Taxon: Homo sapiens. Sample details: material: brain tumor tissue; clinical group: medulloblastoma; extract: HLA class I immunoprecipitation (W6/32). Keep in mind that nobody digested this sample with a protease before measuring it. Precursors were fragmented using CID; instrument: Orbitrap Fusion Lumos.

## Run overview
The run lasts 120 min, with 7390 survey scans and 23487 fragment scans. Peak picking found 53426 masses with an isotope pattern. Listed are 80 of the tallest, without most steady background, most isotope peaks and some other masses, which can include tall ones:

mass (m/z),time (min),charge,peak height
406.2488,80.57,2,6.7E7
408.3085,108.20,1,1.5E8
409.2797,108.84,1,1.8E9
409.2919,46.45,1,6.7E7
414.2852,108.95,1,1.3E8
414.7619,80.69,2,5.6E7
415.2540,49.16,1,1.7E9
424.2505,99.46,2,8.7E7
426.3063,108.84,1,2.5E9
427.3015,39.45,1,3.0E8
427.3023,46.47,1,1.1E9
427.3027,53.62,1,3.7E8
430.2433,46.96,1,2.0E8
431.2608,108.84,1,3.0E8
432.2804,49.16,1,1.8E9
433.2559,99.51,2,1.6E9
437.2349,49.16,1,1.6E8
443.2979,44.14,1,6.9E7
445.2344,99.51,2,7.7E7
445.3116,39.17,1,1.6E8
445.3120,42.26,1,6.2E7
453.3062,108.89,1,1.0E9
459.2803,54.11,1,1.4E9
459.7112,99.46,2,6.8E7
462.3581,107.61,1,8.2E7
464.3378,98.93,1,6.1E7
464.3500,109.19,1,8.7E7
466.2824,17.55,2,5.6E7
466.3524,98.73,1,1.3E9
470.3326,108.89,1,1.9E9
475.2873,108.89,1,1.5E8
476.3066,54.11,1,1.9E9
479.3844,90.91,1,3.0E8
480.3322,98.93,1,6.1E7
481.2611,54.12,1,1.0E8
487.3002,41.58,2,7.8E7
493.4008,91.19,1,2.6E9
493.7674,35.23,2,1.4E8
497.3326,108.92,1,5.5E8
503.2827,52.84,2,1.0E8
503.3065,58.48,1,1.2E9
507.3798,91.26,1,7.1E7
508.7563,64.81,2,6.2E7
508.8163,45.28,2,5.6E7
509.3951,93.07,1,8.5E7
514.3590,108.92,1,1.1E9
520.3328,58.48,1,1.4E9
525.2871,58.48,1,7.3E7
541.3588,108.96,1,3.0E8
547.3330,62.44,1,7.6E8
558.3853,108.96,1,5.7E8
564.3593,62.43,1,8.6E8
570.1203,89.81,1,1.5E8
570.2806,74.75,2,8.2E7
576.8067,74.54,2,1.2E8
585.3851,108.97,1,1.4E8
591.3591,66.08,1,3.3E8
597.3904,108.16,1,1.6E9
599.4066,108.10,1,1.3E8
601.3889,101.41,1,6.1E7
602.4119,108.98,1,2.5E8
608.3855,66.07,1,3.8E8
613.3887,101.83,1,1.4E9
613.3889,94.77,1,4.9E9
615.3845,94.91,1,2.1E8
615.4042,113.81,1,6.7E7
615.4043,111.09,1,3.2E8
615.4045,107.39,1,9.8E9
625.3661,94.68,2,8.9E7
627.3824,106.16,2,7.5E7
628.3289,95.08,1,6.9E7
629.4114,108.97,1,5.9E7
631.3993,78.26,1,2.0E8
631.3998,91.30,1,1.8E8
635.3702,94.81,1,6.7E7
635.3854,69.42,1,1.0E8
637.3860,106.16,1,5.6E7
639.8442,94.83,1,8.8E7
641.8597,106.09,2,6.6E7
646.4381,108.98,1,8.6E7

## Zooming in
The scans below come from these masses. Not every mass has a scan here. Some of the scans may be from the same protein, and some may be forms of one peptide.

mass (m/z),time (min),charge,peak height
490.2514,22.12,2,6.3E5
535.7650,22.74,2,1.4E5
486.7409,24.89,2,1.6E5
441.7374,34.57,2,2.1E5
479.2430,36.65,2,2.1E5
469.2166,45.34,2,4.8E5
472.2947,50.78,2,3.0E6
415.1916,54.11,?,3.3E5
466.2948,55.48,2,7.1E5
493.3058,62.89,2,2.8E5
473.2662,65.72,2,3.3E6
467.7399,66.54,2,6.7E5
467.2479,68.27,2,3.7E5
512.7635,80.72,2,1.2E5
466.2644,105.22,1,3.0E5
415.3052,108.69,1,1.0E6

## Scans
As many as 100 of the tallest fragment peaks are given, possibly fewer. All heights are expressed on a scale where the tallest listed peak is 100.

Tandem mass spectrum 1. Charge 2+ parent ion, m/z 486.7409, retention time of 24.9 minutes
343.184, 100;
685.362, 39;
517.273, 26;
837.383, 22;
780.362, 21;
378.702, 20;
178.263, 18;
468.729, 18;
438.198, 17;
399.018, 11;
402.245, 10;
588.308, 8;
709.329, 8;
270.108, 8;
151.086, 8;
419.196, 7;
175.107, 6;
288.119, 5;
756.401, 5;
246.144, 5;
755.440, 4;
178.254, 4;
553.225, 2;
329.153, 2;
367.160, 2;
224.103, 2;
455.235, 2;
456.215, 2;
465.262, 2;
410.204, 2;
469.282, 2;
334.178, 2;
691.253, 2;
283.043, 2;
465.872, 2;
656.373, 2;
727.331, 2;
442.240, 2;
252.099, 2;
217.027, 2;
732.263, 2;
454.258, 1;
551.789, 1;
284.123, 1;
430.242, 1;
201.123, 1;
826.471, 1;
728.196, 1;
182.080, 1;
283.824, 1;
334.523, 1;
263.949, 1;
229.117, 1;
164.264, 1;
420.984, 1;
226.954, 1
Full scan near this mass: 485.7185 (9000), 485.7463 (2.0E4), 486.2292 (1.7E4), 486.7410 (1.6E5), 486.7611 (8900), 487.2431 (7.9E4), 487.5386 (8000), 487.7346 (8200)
Best match: ESAPADRAGV (almost certain, 99%)
Ion assignments: y2 (175.107), y3 (246.144), y4 (402.245), y5 (517.273), y6 (588.308), y7 (685.362), y7++ (343.184), y8 (756.401), y8++ (378.702), b3 (288.119), b7 (727.331), y7-H2O++ (334.178), b3-H2O (270.108), b4-H2O (367.160), b5-H2O (438.198), b6-H2O (553.225), b7-H2O (709.329), b8-H2O (780.362), b9-H2O (837.383), b9-H2O++ (419.196), int(PAD) (284.123)

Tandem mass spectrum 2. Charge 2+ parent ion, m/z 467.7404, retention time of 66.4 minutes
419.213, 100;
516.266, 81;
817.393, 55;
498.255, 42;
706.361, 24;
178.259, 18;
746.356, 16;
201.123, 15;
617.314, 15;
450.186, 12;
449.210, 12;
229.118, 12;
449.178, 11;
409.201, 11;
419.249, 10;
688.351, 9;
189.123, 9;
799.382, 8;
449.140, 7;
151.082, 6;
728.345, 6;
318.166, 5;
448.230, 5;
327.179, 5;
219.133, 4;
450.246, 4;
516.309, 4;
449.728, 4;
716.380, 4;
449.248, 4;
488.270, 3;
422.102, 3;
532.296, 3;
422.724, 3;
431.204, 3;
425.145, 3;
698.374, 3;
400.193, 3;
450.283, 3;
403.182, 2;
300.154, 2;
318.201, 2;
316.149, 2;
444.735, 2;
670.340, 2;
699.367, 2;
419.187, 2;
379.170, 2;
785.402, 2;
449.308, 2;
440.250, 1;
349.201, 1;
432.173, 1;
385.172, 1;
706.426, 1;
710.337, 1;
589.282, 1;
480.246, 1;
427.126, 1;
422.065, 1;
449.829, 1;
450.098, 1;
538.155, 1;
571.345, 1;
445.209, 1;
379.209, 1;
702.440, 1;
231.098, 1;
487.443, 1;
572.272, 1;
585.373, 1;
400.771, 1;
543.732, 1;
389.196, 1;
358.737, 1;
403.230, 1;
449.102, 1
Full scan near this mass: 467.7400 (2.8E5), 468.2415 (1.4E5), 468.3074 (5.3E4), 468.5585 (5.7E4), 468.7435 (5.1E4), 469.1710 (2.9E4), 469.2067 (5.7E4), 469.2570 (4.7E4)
Best match: DISSITEAV (almost certain, 99%)
Ion assignments: y2 (189.123), y3 (318.166), y4 (419.213), y5 (532.296), y7 (706.361), b2 (229.118), b3 (316.149), b4 (403.182), b5 (516.266), b6 (617.314), b7 (746.356), b8 (817.393), y3-H2O (300.154), y7-H2O (688.351), b4-H2O (385.172), b5-H2O (498.255), b7-H2O (728.345), b8-H2O (799.382), a2 (201.123), a5 (488.270), int(TE) (231.098)

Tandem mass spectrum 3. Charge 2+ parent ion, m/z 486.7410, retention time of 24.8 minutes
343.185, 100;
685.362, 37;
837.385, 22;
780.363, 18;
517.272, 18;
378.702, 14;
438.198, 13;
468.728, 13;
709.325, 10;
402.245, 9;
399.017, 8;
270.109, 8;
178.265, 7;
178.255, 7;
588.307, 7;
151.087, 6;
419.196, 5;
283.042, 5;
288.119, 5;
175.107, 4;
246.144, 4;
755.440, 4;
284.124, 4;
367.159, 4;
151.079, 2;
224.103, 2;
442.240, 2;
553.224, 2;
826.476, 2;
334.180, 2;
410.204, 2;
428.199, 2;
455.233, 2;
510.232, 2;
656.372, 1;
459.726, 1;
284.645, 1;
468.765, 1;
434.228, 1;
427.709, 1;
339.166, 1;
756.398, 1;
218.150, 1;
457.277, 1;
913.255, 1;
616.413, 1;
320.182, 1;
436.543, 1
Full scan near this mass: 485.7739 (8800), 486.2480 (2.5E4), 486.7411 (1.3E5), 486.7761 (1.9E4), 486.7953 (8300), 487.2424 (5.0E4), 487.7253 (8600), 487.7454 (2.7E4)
The same precursor as scan 1 and at about the same time. The peaks in common include that scan's y3, y4, y5, y6, y7, y7++, y8 and y8++.
Best match: ESAPADRAGV (almost certain, 99%)
Ion assignments: y2 (175.107), y3 (246.144), y4 (402.245), y5 (517.272), y6 (588.307), y7 (685.362), y7++ (343.185), y8 (756.398), y8++ (378.702), b3 (288.119), b9++ (428.199), y7-H2O++ (334.180), b3-H2O (270.109), b4-H2O (367.159), b5-H2O (438.198), b6-H2O (553.224), b7-H2O (709.325), b8-H2O (780.363), b9-H2O (837.385), b9-H2O++ (419.196), int(PAD) (284.124)

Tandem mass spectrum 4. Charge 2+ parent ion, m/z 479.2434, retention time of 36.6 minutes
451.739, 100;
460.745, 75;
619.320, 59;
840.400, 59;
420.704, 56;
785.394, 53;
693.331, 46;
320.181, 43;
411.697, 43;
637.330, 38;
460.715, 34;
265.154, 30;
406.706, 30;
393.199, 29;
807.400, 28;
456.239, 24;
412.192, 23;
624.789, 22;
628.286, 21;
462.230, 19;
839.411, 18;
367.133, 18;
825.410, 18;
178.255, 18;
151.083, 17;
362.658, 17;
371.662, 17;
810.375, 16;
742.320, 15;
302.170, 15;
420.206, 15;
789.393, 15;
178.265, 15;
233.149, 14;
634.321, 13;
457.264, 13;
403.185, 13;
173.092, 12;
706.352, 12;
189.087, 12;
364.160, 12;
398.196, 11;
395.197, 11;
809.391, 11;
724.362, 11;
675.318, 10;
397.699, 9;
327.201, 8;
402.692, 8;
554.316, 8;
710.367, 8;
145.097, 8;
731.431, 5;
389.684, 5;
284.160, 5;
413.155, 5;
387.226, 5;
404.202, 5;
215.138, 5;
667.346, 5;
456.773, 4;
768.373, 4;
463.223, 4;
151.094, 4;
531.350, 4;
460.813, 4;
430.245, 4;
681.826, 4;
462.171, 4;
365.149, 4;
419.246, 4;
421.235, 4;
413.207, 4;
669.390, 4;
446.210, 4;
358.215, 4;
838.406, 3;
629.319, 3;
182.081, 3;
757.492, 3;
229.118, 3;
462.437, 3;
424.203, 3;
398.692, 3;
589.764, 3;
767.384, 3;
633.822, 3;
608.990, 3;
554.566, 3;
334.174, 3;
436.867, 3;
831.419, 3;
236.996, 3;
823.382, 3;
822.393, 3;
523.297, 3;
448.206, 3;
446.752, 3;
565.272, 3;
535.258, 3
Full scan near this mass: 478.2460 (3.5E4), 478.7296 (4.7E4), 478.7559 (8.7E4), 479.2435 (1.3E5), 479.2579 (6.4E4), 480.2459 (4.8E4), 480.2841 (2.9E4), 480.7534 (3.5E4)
Best match: TAGPHTQFV (highly likely, 95%)
Ion assignments: y2 (265.154), y7 (785.394), y7++ (393.199), b2 (173.092), b6 (565.272), b7 (693.331), b8 (840.400), b8++ (420.704), y6-H2O (710.367), y7-H2O (767.384), y7-NH3 (768.373), y8-NH3 (839.411), y8-NH3++ (420.206), b5-H2O (446.210), b7-H2O (675.318), b8-H2O (822.393), b8-H2O++ (411.697), b8-NH3++ (412.192), a2 (145.097)

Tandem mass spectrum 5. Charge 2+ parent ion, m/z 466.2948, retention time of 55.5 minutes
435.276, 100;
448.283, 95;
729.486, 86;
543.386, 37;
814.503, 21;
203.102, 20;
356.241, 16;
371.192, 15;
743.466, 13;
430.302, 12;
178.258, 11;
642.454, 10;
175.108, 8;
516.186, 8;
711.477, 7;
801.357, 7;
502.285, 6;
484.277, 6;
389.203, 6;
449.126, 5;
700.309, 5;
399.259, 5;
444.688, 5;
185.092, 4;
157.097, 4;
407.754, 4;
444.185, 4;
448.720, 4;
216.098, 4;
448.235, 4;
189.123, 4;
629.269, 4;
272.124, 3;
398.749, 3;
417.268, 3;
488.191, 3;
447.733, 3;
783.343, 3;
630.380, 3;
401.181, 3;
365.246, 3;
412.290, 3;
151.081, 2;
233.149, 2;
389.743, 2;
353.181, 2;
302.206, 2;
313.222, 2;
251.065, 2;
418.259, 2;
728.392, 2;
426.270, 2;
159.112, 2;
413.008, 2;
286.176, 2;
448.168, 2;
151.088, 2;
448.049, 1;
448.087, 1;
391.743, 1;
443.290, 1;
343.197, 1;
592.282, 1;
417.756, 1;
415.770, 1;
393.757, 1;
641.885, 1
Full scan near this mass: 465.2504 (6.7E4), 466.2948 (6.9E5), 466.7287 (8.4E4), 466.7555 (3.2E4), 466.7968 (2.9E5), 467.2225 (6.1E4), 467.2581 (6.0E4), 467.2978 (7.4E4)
Best match: TTSVIKIAV (almost certain, 99%)
Ion assignments: y2 (189.123), y3 (302.206), y4 (430.302), y5 (543.386), y6 (642.454), y7 (729.486), y7++ (365.246), y8++ (415.770), b2 (203.102), b4 (389.203), b5 (502.285), b6 (630.380), b7 (743.466), b8 (814.503), b8++ (407.754), y4-H2O (412.290), y7-H2O (711.477), y7-H2O++ (356.241), b2-H2O (185.092), b3-H2O (272.124), b4-H2O (371.192), b5-H2O (484.277), b8-H2O++ (398.749), a2 (175.108), int(KIA) (313.222)

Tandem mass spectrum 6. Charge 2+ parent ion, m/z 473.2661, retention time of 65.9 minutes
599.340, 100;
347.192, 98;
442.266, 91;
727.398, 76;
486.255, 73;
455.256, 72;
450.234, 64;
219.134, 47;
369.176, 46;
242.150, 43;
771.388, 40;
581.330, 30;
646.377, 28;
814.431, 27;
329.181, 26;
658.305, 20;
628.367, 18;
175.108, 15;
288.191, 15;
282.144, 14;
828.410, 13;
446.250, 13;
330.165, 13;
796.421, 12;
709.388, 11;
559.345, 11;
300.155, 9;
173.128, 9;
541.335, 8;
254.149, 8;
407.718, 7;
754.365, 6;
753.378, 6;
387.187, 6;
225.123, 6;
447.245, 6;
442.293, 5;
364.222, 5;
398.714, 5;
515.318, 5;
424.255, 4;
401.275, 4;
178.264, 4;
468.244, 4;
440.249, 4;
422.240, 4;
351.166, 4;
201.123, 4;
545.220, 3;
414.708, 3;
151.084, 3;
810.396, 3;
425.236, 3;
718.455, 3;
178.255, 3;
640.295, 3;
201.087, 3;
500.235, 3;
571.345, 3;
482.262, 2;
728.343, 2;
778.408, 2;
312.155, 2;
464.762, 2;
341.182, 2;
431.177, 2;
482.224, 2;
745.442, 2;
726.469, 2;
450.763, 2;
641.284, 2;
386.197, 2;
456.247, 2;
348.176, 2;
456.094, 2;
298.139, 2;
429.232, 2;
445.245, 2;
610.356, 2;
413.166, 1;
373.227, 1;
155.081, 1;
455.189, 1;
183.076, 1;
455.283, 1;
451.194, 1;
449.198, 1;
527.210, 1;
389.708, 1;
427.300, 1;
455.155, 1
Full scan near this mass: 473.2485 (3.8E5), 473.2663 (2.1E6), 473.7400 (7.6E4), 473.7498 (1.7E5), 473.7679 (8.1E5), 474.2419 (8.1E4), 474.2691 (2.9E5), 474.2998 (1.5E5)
Best match: EAVSVIQSI (almost certain, 99%)
Ion assignments: y2 (219.134), y3 (347.192), y5 (559.345), y6 (646.377), y7 (745.442), b2 (201.087), b3 (300.155), b4 (387.187), b5 (486.255), b6 (599.340), b7 (727.398), b8 (814.431), y2-H2O (201.123), y3-H2O (329.181), y3-NH3 (330.165), y4-H2O (442.266), y5-H2O (541.335), y6-H2O (628.367), b2-H2O (183.076), b3-H2O (282.144), b4-H2O (369.176), b5-H2O (468.244), b6-H2O (581.330), b7-H2O (709.388), b8-H2O (796.421), a6 (571.345), int(IQ) (242.150)
Apparently also in the isolation window: EAADIVESL, 2+, precursor 473.74. Ions: y3 (348.176), y4 (447.245), b5 (500.235), b7 (728.343)

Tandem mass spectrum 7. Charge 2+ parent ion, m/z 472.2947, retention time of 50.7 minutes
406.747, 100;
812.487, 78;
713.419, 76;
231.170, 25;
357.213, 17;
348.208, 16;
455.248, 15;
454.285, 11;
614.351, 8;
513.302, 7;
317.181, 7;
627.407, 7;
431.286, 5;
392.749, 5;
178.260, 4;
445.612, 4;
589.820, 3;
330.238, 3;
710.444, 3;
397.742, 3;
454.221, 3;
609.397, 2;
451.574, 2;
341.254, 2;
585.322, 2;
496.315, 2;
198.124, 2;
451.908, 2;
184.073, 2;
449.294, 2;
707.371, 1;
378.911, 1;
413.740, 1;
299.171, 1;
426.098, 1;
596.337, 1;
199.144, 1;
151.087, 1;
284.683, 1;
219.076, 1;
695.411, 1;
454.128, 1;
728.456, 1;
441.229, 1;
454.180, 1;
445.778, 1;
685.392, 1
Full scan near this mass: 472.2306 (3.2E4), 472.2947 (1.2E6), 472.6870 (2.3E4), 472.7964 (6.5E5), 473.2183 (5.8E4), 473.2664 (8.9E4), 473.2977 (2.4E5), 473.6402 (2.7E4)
Best match: KSTPVTVVL (almost certain, 99%)
Ion assignments: y2 (231.170), y3 (330.238), y4 (431.286), y6 (627.407), y7 (728.456), b3 (317.181), b5 (513.302), b6 (614.351), b7 (713.419), b7++ (357.213), b8 (812.487), b8++ (406.747), y6-H2O (609.397), y7-H2O (710.444), b2-H2O (198.124), b3-H2O (299.171), b6-H2O (596.337), b7-H2O (695.411), b7-H2O++ (348.208), b8-H2O++ (397.742), int(VV) (199.144), int(PVTVV) (496.315)

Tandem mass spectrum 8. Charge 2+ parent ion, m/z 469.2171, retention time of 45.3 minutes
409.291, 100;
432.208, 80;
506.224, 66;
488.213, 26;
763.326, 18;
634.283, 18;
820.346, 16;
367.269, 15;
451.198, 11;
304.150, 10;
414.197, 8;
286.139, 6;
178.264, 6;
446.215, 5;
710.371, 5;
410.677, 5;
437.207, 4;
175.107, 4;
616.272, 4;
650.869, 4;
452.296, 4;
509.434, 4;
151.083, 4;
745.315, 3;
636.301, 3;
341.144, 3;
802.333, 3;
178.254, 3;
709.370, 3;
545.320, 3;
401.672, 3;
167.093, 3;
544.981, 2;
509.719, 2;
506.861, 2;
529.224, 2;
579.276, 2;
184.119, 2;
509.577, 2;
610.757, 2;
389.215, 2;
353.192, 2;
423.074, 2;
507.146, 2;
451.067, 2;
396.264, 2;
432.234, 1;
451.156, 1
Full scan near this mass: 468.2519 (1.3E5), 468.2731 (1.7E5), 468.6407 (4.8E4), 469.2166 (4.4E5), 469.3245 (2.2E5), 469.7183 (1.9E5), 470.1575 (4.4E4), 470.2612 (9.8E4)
Best match: ETAGFQEGV (almost certain, 99%)
Ion assignments: y2 (175.107), y3 (304.150), y4 (432.208), y5 (579.276), y6 (636.301), b5 (506.224), b6 (634.283), b7 (763.326), b8 (820.346), y3-H2O (286.139), y4-H2O (414.197), b4-H2O (341.144), b5-H2O (488.213), b6-H2O (616.272), b7-H2O (745.315), b8-H2O (802.333)

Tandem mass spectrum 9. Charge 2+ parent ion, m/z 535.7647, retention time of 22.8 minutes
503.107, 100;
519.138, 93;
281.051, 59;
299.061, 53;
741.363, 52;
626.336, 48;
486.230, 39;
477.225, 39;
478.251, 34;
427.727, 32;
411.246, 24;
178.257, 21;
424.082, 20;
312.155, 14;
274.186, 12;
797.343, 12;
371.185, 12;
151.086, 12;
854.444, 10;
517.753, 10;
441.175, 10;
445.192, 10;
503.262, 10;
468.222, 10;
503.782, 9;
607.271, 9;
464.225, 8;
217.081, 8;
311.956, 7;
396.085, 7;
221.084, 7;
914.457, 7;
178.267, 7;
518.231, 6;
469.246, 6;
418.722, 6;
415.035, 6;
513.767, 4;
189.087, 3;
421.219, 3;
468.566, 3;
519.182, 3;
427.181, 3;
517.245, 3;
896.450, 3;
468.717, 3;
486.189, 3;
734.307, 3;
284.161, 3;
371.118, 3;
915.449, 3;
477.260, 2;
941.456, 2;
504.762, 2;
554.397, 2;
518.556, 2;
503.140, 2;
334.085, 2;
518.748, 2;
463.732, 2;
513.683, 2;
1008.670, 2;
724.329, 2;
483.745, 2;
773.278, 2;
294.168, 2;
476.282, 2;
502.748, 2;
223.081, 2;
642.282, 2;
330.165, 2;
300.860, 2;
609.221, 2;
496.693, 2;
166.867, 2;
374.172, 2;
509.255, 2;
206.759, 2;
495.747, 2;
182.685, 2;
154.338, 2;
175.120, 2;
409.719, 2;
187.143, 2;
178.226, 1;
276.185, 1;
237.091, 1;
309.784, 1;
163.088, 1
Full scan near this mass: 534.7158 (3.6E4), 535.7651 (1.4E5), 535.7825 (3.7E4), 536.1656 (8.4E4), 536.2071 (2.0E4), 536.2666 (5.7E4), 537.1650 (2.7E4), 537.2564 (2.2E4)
Best match: DTIDSQHRV (almost certain, 99%)
Ion assignments: y2 (274.186), y3 (411.246), y5 (626.336), y6 (741.363), y6++ (371.185), y7 (854.444), y7++ (427.727), y8++ (478.251), b2 (217.081), b3 (330.165), b4 (445.192), b7 (797.343), b8++ (477.225), y6-NH3 (724.329), y7-H2O++ (418.722), y8-H2O++ (469.246), b3-H2O (312.155), b4-H2O (427.181), b8-H2O++ (468.222), b8-NH3++ (468.717), a2 (189.087), int(SQHR) (509.255)

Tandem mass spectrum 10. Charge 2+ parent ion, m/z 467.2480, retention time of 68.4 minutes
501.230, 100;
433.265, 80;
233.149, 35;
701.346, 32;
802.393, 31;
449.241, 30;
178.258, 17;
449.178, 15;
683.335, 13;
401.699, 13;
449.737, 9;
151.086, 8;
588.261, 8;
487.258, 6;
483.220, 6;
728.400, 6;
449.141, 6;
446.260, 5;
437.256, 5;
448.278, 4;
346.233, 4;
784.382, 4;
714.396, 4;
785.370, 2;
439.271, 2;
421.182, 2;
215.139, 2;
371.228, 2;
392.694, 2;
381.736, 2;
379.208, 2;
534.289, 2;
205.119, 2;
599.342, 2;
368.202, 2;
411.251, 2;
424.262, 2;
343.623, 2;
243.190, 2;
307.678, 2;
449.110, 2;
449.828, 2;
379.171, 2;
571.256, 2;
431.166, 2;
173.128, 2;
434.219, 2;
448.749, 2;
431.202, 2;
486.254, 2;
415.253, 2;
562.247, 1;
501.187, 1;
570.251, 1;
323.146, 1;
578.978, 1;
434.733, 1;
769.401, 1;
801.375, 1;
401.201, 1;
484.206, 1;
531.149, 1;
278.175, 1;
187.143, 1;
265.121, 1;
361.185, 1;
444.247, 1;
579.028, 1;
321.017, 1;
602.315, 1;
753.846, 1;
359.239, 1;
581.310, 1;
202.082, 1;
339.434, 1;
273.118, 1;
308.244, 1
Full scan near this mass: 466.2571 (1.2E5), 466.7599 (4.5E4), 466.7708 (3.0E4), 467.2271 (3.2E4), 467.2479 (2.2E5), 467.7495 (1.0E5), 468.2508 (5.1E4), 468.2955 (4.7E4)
Best match: NSADISITL (almost certain, 99%)
Ion assignments: y2 (233.149), y3 (346.233), y4 (433.265), b2 (202.082), b3 (273.118), b5 (501.230), b6 (588.261), b7 (701.346), b8 (802.393), y2-H2O (215.139), y4-H2O (415.253), y7-H2O (714.396), b5-H2O (483.220), b5-NH3 (484.206), b6-H2O (570.251), b7-H2O (683.335), b8-H2O (784.382), b8-NH3 (785.370)

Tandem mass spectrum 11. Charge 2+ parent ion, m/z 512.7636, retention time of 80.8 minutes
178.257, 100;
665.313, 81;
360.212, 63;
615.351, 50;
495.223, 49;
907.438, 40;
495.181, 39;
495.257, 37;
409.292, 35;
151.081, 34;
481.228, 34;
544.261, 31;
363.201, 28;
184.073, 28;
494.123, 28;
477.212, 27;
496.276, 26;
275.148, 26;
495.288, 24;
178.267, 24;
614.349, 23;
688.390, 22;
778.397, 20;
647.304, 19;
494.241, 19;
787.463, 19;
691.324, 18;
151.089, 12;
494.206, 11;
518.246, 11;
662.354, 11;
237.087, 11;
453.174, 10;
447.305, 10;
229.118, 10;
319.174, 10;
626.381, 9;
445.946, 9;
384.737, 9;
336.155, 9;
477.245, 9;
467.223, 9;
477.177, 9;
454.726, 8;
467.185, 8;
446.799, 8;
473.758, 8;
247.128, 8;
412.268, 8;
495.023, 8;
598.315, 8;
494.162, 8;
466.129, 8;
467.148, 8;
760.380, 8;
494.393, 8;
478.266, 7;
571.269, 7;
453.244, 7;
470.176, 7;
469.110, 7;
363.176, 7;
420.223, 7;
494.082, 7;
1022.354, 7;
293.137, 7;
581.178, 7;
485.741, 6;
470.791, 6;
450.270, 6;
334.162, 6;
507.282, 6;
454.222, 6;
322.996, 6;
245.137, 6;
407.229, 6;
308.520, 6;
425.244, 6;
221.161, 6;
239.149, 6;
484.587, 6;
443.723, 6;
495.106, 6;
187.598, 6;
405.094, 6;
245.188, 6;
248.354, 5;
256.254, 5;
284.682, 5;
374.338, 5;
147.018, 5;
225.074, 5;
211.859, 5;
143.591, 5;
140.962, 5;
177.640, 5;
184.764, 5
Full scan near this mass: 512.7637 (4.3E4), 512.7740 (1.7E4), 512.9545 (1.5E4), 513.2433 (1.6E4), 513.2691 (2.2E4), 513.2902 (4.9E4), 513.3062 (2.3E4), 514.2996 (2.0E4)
Best match: TTSDLFLEV (highly likely, 95%)
Ion assignments: y2 (247.128), y3 (360.212), y4 (507.282), b5 (518.246), b6 (665.313), b7 (778.397), b8 (907.438), y2-H2O (229.118), b6-H2O (647.304), b7-H2O (760.380)

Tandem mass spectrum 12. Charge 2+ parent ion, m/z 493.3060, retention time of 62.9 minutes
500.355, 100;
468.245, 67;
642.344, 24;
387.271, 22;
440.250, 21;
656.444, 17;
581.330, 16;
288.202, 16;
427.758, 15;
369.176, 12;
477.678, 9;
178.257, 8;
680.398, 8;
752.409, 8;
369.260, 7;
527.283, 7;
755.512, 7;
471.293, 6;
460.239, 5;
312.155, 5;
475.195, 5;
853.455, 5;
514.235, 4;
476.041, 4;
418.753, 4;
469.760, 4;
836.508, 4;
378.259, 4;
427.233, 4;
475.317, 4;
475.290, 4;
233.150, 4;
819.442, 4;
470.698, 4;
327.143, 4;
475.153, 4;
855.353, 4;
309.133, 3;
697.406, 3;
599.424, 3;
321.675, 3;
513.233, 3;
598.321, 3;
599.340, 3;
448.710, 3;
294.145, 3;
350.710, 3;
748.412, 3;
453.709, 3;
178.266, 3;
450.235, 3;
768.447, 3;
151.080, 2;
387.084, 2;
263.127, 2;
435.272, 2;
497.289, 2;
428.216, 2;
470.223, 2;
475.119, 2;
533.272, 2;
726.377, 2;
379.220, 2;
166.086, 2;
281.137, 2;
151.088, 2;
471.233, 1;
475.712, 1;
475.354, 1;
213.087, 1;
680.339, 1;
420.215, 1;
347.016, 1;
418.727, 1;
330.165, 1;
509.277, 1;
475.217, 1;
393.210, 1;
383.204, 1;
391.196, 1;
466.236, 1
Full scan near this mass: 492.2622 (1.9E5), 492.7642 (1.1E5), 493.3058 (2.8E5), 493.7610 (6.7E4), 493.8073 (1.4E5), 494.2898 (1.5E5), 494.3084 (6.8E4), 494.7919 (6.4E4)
Best match: DTIGVLVRL (almost certain, 98%)
Ion assignments: y2 (288.202), y3 (387.271), y4 (500.355), y5 (599.424), y6 (656.444), b3 (330.165), b6 (599.340), b8++ (427.758), y3-H2O (369.260), b3-H2O (312.155), b4-H2O (369.176), b5-H2O (468.245), b6-H2O (581.330), b7-H2O (680.398), b8-H2O++ (418.753)

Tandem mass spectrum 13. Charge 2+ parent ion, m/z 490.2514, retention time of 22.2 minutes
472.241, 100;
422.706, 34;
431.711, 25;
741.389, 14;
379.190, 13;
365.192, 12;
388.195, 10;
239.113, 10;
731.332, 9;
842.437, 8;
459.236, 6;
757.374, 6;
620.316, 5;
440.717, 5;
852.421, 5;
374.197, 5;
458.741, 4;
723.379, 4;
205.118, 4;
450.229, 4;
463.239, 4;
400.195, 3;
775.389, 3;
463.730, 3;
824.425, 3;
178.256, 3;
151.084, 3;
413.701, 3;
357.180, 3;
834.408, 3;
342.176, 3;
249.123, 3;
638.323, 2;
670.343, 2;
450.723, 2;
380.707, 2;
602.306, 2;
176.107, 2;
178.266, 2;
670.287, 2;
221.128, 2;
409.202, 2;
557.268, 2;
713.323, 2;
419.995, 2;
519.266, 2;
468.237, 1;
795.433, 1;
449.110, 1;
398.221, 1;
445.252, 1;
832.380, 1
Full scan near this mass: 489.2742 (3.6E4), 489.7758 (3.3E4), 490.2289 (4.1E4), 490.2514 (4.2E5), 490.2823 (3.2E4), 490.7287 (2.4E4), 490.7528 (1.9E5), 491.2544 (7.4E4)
Best match: HTALNTHSV (almost certain, 99%)
Ion assignments: y2 (205.118), y3 (342.176), y5 (557.268), y7 (741.389), y8 (842.437), b2 (239.113), b6 (638.323), b7 (775.389), b7++ (388.195), b8++ (431.711), y7-H2O (723.379), y8-H2O (824.425), b5-H2O (519.266), b6-H2O (620.316), b7-H2O (757.374), b7-H2O++ (379.190), b8-H2O++ (422.706)

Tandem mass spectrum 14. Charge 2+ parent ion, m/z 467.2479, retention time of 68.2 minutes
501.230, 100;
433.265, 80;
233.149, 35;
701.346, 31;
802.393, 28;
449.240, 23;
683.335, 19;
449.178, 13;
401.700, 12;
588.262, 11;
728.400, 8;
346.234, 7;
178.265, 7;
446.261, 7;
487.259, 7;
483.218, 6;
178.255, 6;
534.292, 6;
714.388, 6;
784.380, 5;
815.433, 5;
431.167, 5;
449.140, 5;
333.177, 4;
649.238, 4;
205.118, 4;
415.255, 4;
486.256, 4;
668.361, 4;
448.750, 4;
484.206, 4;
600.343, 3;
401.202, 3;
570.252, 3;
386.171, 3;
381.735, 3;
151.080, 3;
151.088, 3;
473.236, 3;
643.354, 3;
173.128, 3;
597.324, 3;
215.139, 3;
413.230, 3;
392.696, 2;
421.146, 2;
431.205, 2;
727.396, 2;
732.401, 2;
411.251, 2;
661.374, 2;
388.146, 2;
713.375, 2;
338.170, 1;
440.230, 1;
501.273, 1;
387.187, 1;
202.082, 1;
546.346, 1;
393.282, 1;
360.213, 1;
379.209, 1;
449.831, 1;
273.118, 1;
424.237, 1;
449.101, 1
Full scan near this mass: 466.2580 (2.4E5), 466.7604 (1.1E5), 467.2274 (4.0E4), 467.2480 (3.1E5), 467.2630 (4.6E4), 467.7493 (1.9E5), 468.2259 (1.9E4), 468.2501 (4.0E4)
Same precursor as scan 10 and at about the same time. Shared peaks include scan 10's b3, b5, b6, b7, b8, y2, y3 and y4.
Best match: NSADISITL (almost certain, 99%)
Ion assignments: y2 (233.149), y3 (346.234), y4 (433.265), y5 (546.346), y6 (661.374), b2 (202.082), b3 (273.118), b4 (388.146), b5 (501.230), b6 (588.262), b7 (701.346), b8 (802.393), y2-H2O (215.139), y4-H2O (415.255), b5-H2O (483.218), b5-NH3 (484.206), b6-H2O (570.252), b7-H2O (683.335), b8-H2O (784.380), a5 (473.236)
Apparently also in the isolation window: TVADVLQSV, 2+, precursor 466.26. Ions: y2 (205.118), y3 (333.177), b4 (387.187), y4 (446.261), b5 (486.256), b7 (727.396)

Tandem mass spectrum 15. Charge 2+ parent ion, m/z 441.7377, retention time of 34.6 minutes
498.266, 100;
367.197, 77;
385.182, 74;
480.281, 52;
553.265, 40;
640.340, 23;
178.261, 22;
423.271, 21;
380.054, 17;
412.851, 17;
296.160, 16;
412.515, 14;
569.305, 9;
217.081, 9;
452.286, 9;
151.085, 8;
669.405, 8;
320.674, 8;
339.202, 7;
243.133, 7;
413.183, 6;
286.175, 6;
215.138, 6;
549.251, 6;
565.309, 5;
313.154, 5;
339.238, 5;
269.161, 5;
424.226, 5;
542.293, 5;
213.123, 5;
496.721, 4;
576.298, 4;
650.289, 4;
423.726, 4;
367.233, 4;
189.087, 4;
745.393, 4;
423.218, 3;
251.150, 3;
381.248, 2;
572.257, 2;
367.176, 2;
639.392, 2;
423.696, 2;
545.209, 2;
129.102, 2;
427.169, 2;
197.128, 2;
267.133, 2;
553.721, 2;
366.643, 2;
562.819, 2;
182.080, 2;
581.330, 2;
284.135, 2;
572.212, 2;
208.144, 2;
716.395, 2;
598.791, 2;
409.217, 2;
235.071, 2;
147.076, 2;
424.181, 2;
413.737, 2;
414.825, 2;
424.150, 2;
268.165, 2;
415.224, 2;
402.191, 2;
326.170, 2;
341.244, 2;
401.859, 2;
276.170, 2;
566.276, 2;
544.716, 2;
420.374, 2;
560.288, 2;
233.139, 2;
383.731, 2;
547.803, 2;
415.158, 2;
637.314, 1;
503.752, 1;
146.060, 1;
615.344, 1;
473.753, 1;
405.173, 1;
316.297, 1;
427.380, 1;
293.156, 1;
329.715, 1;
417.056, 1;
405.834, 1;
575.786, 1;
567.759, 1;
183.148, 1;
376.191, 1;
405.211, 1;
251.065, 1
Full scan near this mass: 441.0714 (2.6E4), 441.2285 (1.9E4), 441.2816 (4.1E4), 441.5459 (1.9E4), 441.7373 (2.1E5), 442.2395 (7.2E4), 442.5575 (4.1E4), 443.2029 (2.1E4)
Best match: EIAAITHGA (almost certain, 99%)
Ion assignments: y2 (147.076), y3 (284.135), y4 (385.182), y5 (498.266), y6 (569.305), y7 (640.340), y7++ (320.674), b2 (243.133), y4-H2O (367.176), b3-H2O (296.160), b4-H2O (367.197), b5-H2O (480.281), b6-H2O (581.330), a2 (215.138), a3 (286.175), int(ITHG) (409.217)

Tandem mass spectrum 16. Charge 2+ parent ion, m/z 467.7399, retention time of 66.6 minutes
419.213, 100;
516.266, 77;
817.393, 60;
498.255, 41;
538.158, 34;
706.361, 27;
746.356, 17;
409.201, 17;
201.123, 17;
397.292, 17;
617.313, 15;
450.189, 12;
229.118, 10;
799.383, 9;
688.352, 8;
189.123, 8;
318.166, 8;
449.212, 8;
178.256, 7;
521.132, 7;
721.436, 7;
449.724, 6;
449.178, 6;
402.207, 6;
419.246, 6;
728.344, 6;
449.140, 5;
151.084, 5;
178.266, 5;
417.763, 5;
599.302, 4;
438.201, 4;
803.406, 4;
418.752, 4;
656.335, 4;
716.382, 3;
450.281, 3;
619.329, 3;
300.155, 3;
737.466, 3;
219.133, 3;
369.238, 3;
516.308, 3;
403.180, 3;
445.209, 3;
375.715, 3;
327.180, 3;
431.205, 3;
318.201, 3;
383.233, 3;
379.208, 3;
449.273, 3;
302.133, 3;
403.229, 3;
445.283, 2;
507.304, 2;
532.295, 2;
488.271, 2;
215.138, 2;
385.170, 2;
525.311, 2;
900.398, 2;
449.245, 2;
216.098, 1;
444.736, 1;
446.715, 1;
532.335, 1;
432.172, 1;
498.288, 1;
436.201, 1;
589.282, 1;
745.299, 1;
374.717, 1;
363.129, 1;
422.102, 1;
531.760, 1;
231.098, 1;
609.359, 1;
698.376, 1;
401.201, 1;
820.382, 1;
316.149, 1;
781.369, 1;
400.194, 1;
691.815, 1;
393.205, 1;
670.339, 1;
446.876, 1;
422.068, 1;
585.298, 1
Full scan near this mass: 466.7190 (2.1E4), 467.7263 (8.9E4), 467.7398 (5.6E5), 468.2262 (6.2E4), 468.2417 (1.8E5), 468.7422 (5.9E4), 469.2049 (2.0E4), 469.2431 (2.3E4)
The same precursor as scan 2 and at about the same time. Shared peaks include that scan's b6, b7, b8, y2, y3, y4, y5 and y7.
Best match: DISSITEAV (almost certain, 99%)
Ion assignments: y2 (189.123), y3 (318.166), y4 (419.213), y5 (532.295), y6 (619.329), y7 (706.361), b2 (229.118), b3 (316.149), b4 (403.180), b5 (516.266), b6 (617.313), b7 (746.356), b8 (817.393), y3-H2O (300.155), y4-H2O (401.201), y7-H2O (688.352), b4-H2O (385.170), b5-H2O (498.255), b6-H2O (599.302), b7-H2O (728.344), b8-H2O (799.383), a2 (201.123), a5 (488.271), int(IT) (215.138), int(TE) (231.098), int(TEA) (302.133)

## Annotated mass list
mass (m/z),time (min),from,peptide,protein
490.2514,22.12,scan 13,HTALNTHSV,PDCD11
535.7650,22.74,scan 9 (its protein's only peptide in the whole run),DTIDSQHRV,SLC1A2 (rests on one peptide)
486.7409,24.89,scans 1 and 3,ESAPADRAGV,RASGRF2
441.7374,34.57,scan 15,EIAAITHGA,TAOK1 (or a close relative)
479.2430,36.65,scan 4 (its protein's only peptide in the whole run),TAGPHTQFV,MED24 (rests on one peptide)
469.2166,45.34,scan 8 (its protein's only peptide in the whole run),ETAGFQEGV,SH3PXD2A (rests on one peptide)
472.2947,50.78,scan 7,KSTPVTVVL,EFTUD2
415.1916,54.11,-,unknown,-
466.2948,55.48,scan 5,TTSVIKIAV,EFTUD2
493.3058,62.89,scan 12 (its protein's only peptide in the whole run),DTIGVLVRL,RELT (rests on one peptide)
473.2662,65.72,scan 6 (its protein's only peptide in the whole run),EAVSVIQSI,HACD3 (rests on one peptide)
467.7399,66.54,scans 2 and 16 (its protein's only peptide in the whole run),DISSITEAV,NFE2L1 (rests on one peptide)
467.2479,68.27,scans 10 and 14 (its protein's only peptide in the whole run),NSADISITL,SMC6 (rests on one peptide)
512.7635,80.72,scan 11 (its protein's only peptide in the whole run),TTSDLFLEV,LRRC47 (rests on one peptide)
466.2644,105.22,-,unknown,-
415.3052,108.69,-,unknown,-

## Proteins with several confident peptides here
- Scans 5 and 7: 2 peptides of 116 kDa U5 small nuclear ribonucleoprotein component (EFTUD2, Q15029). These scans cover residues 182-190 and 584-592 of its 972 residues.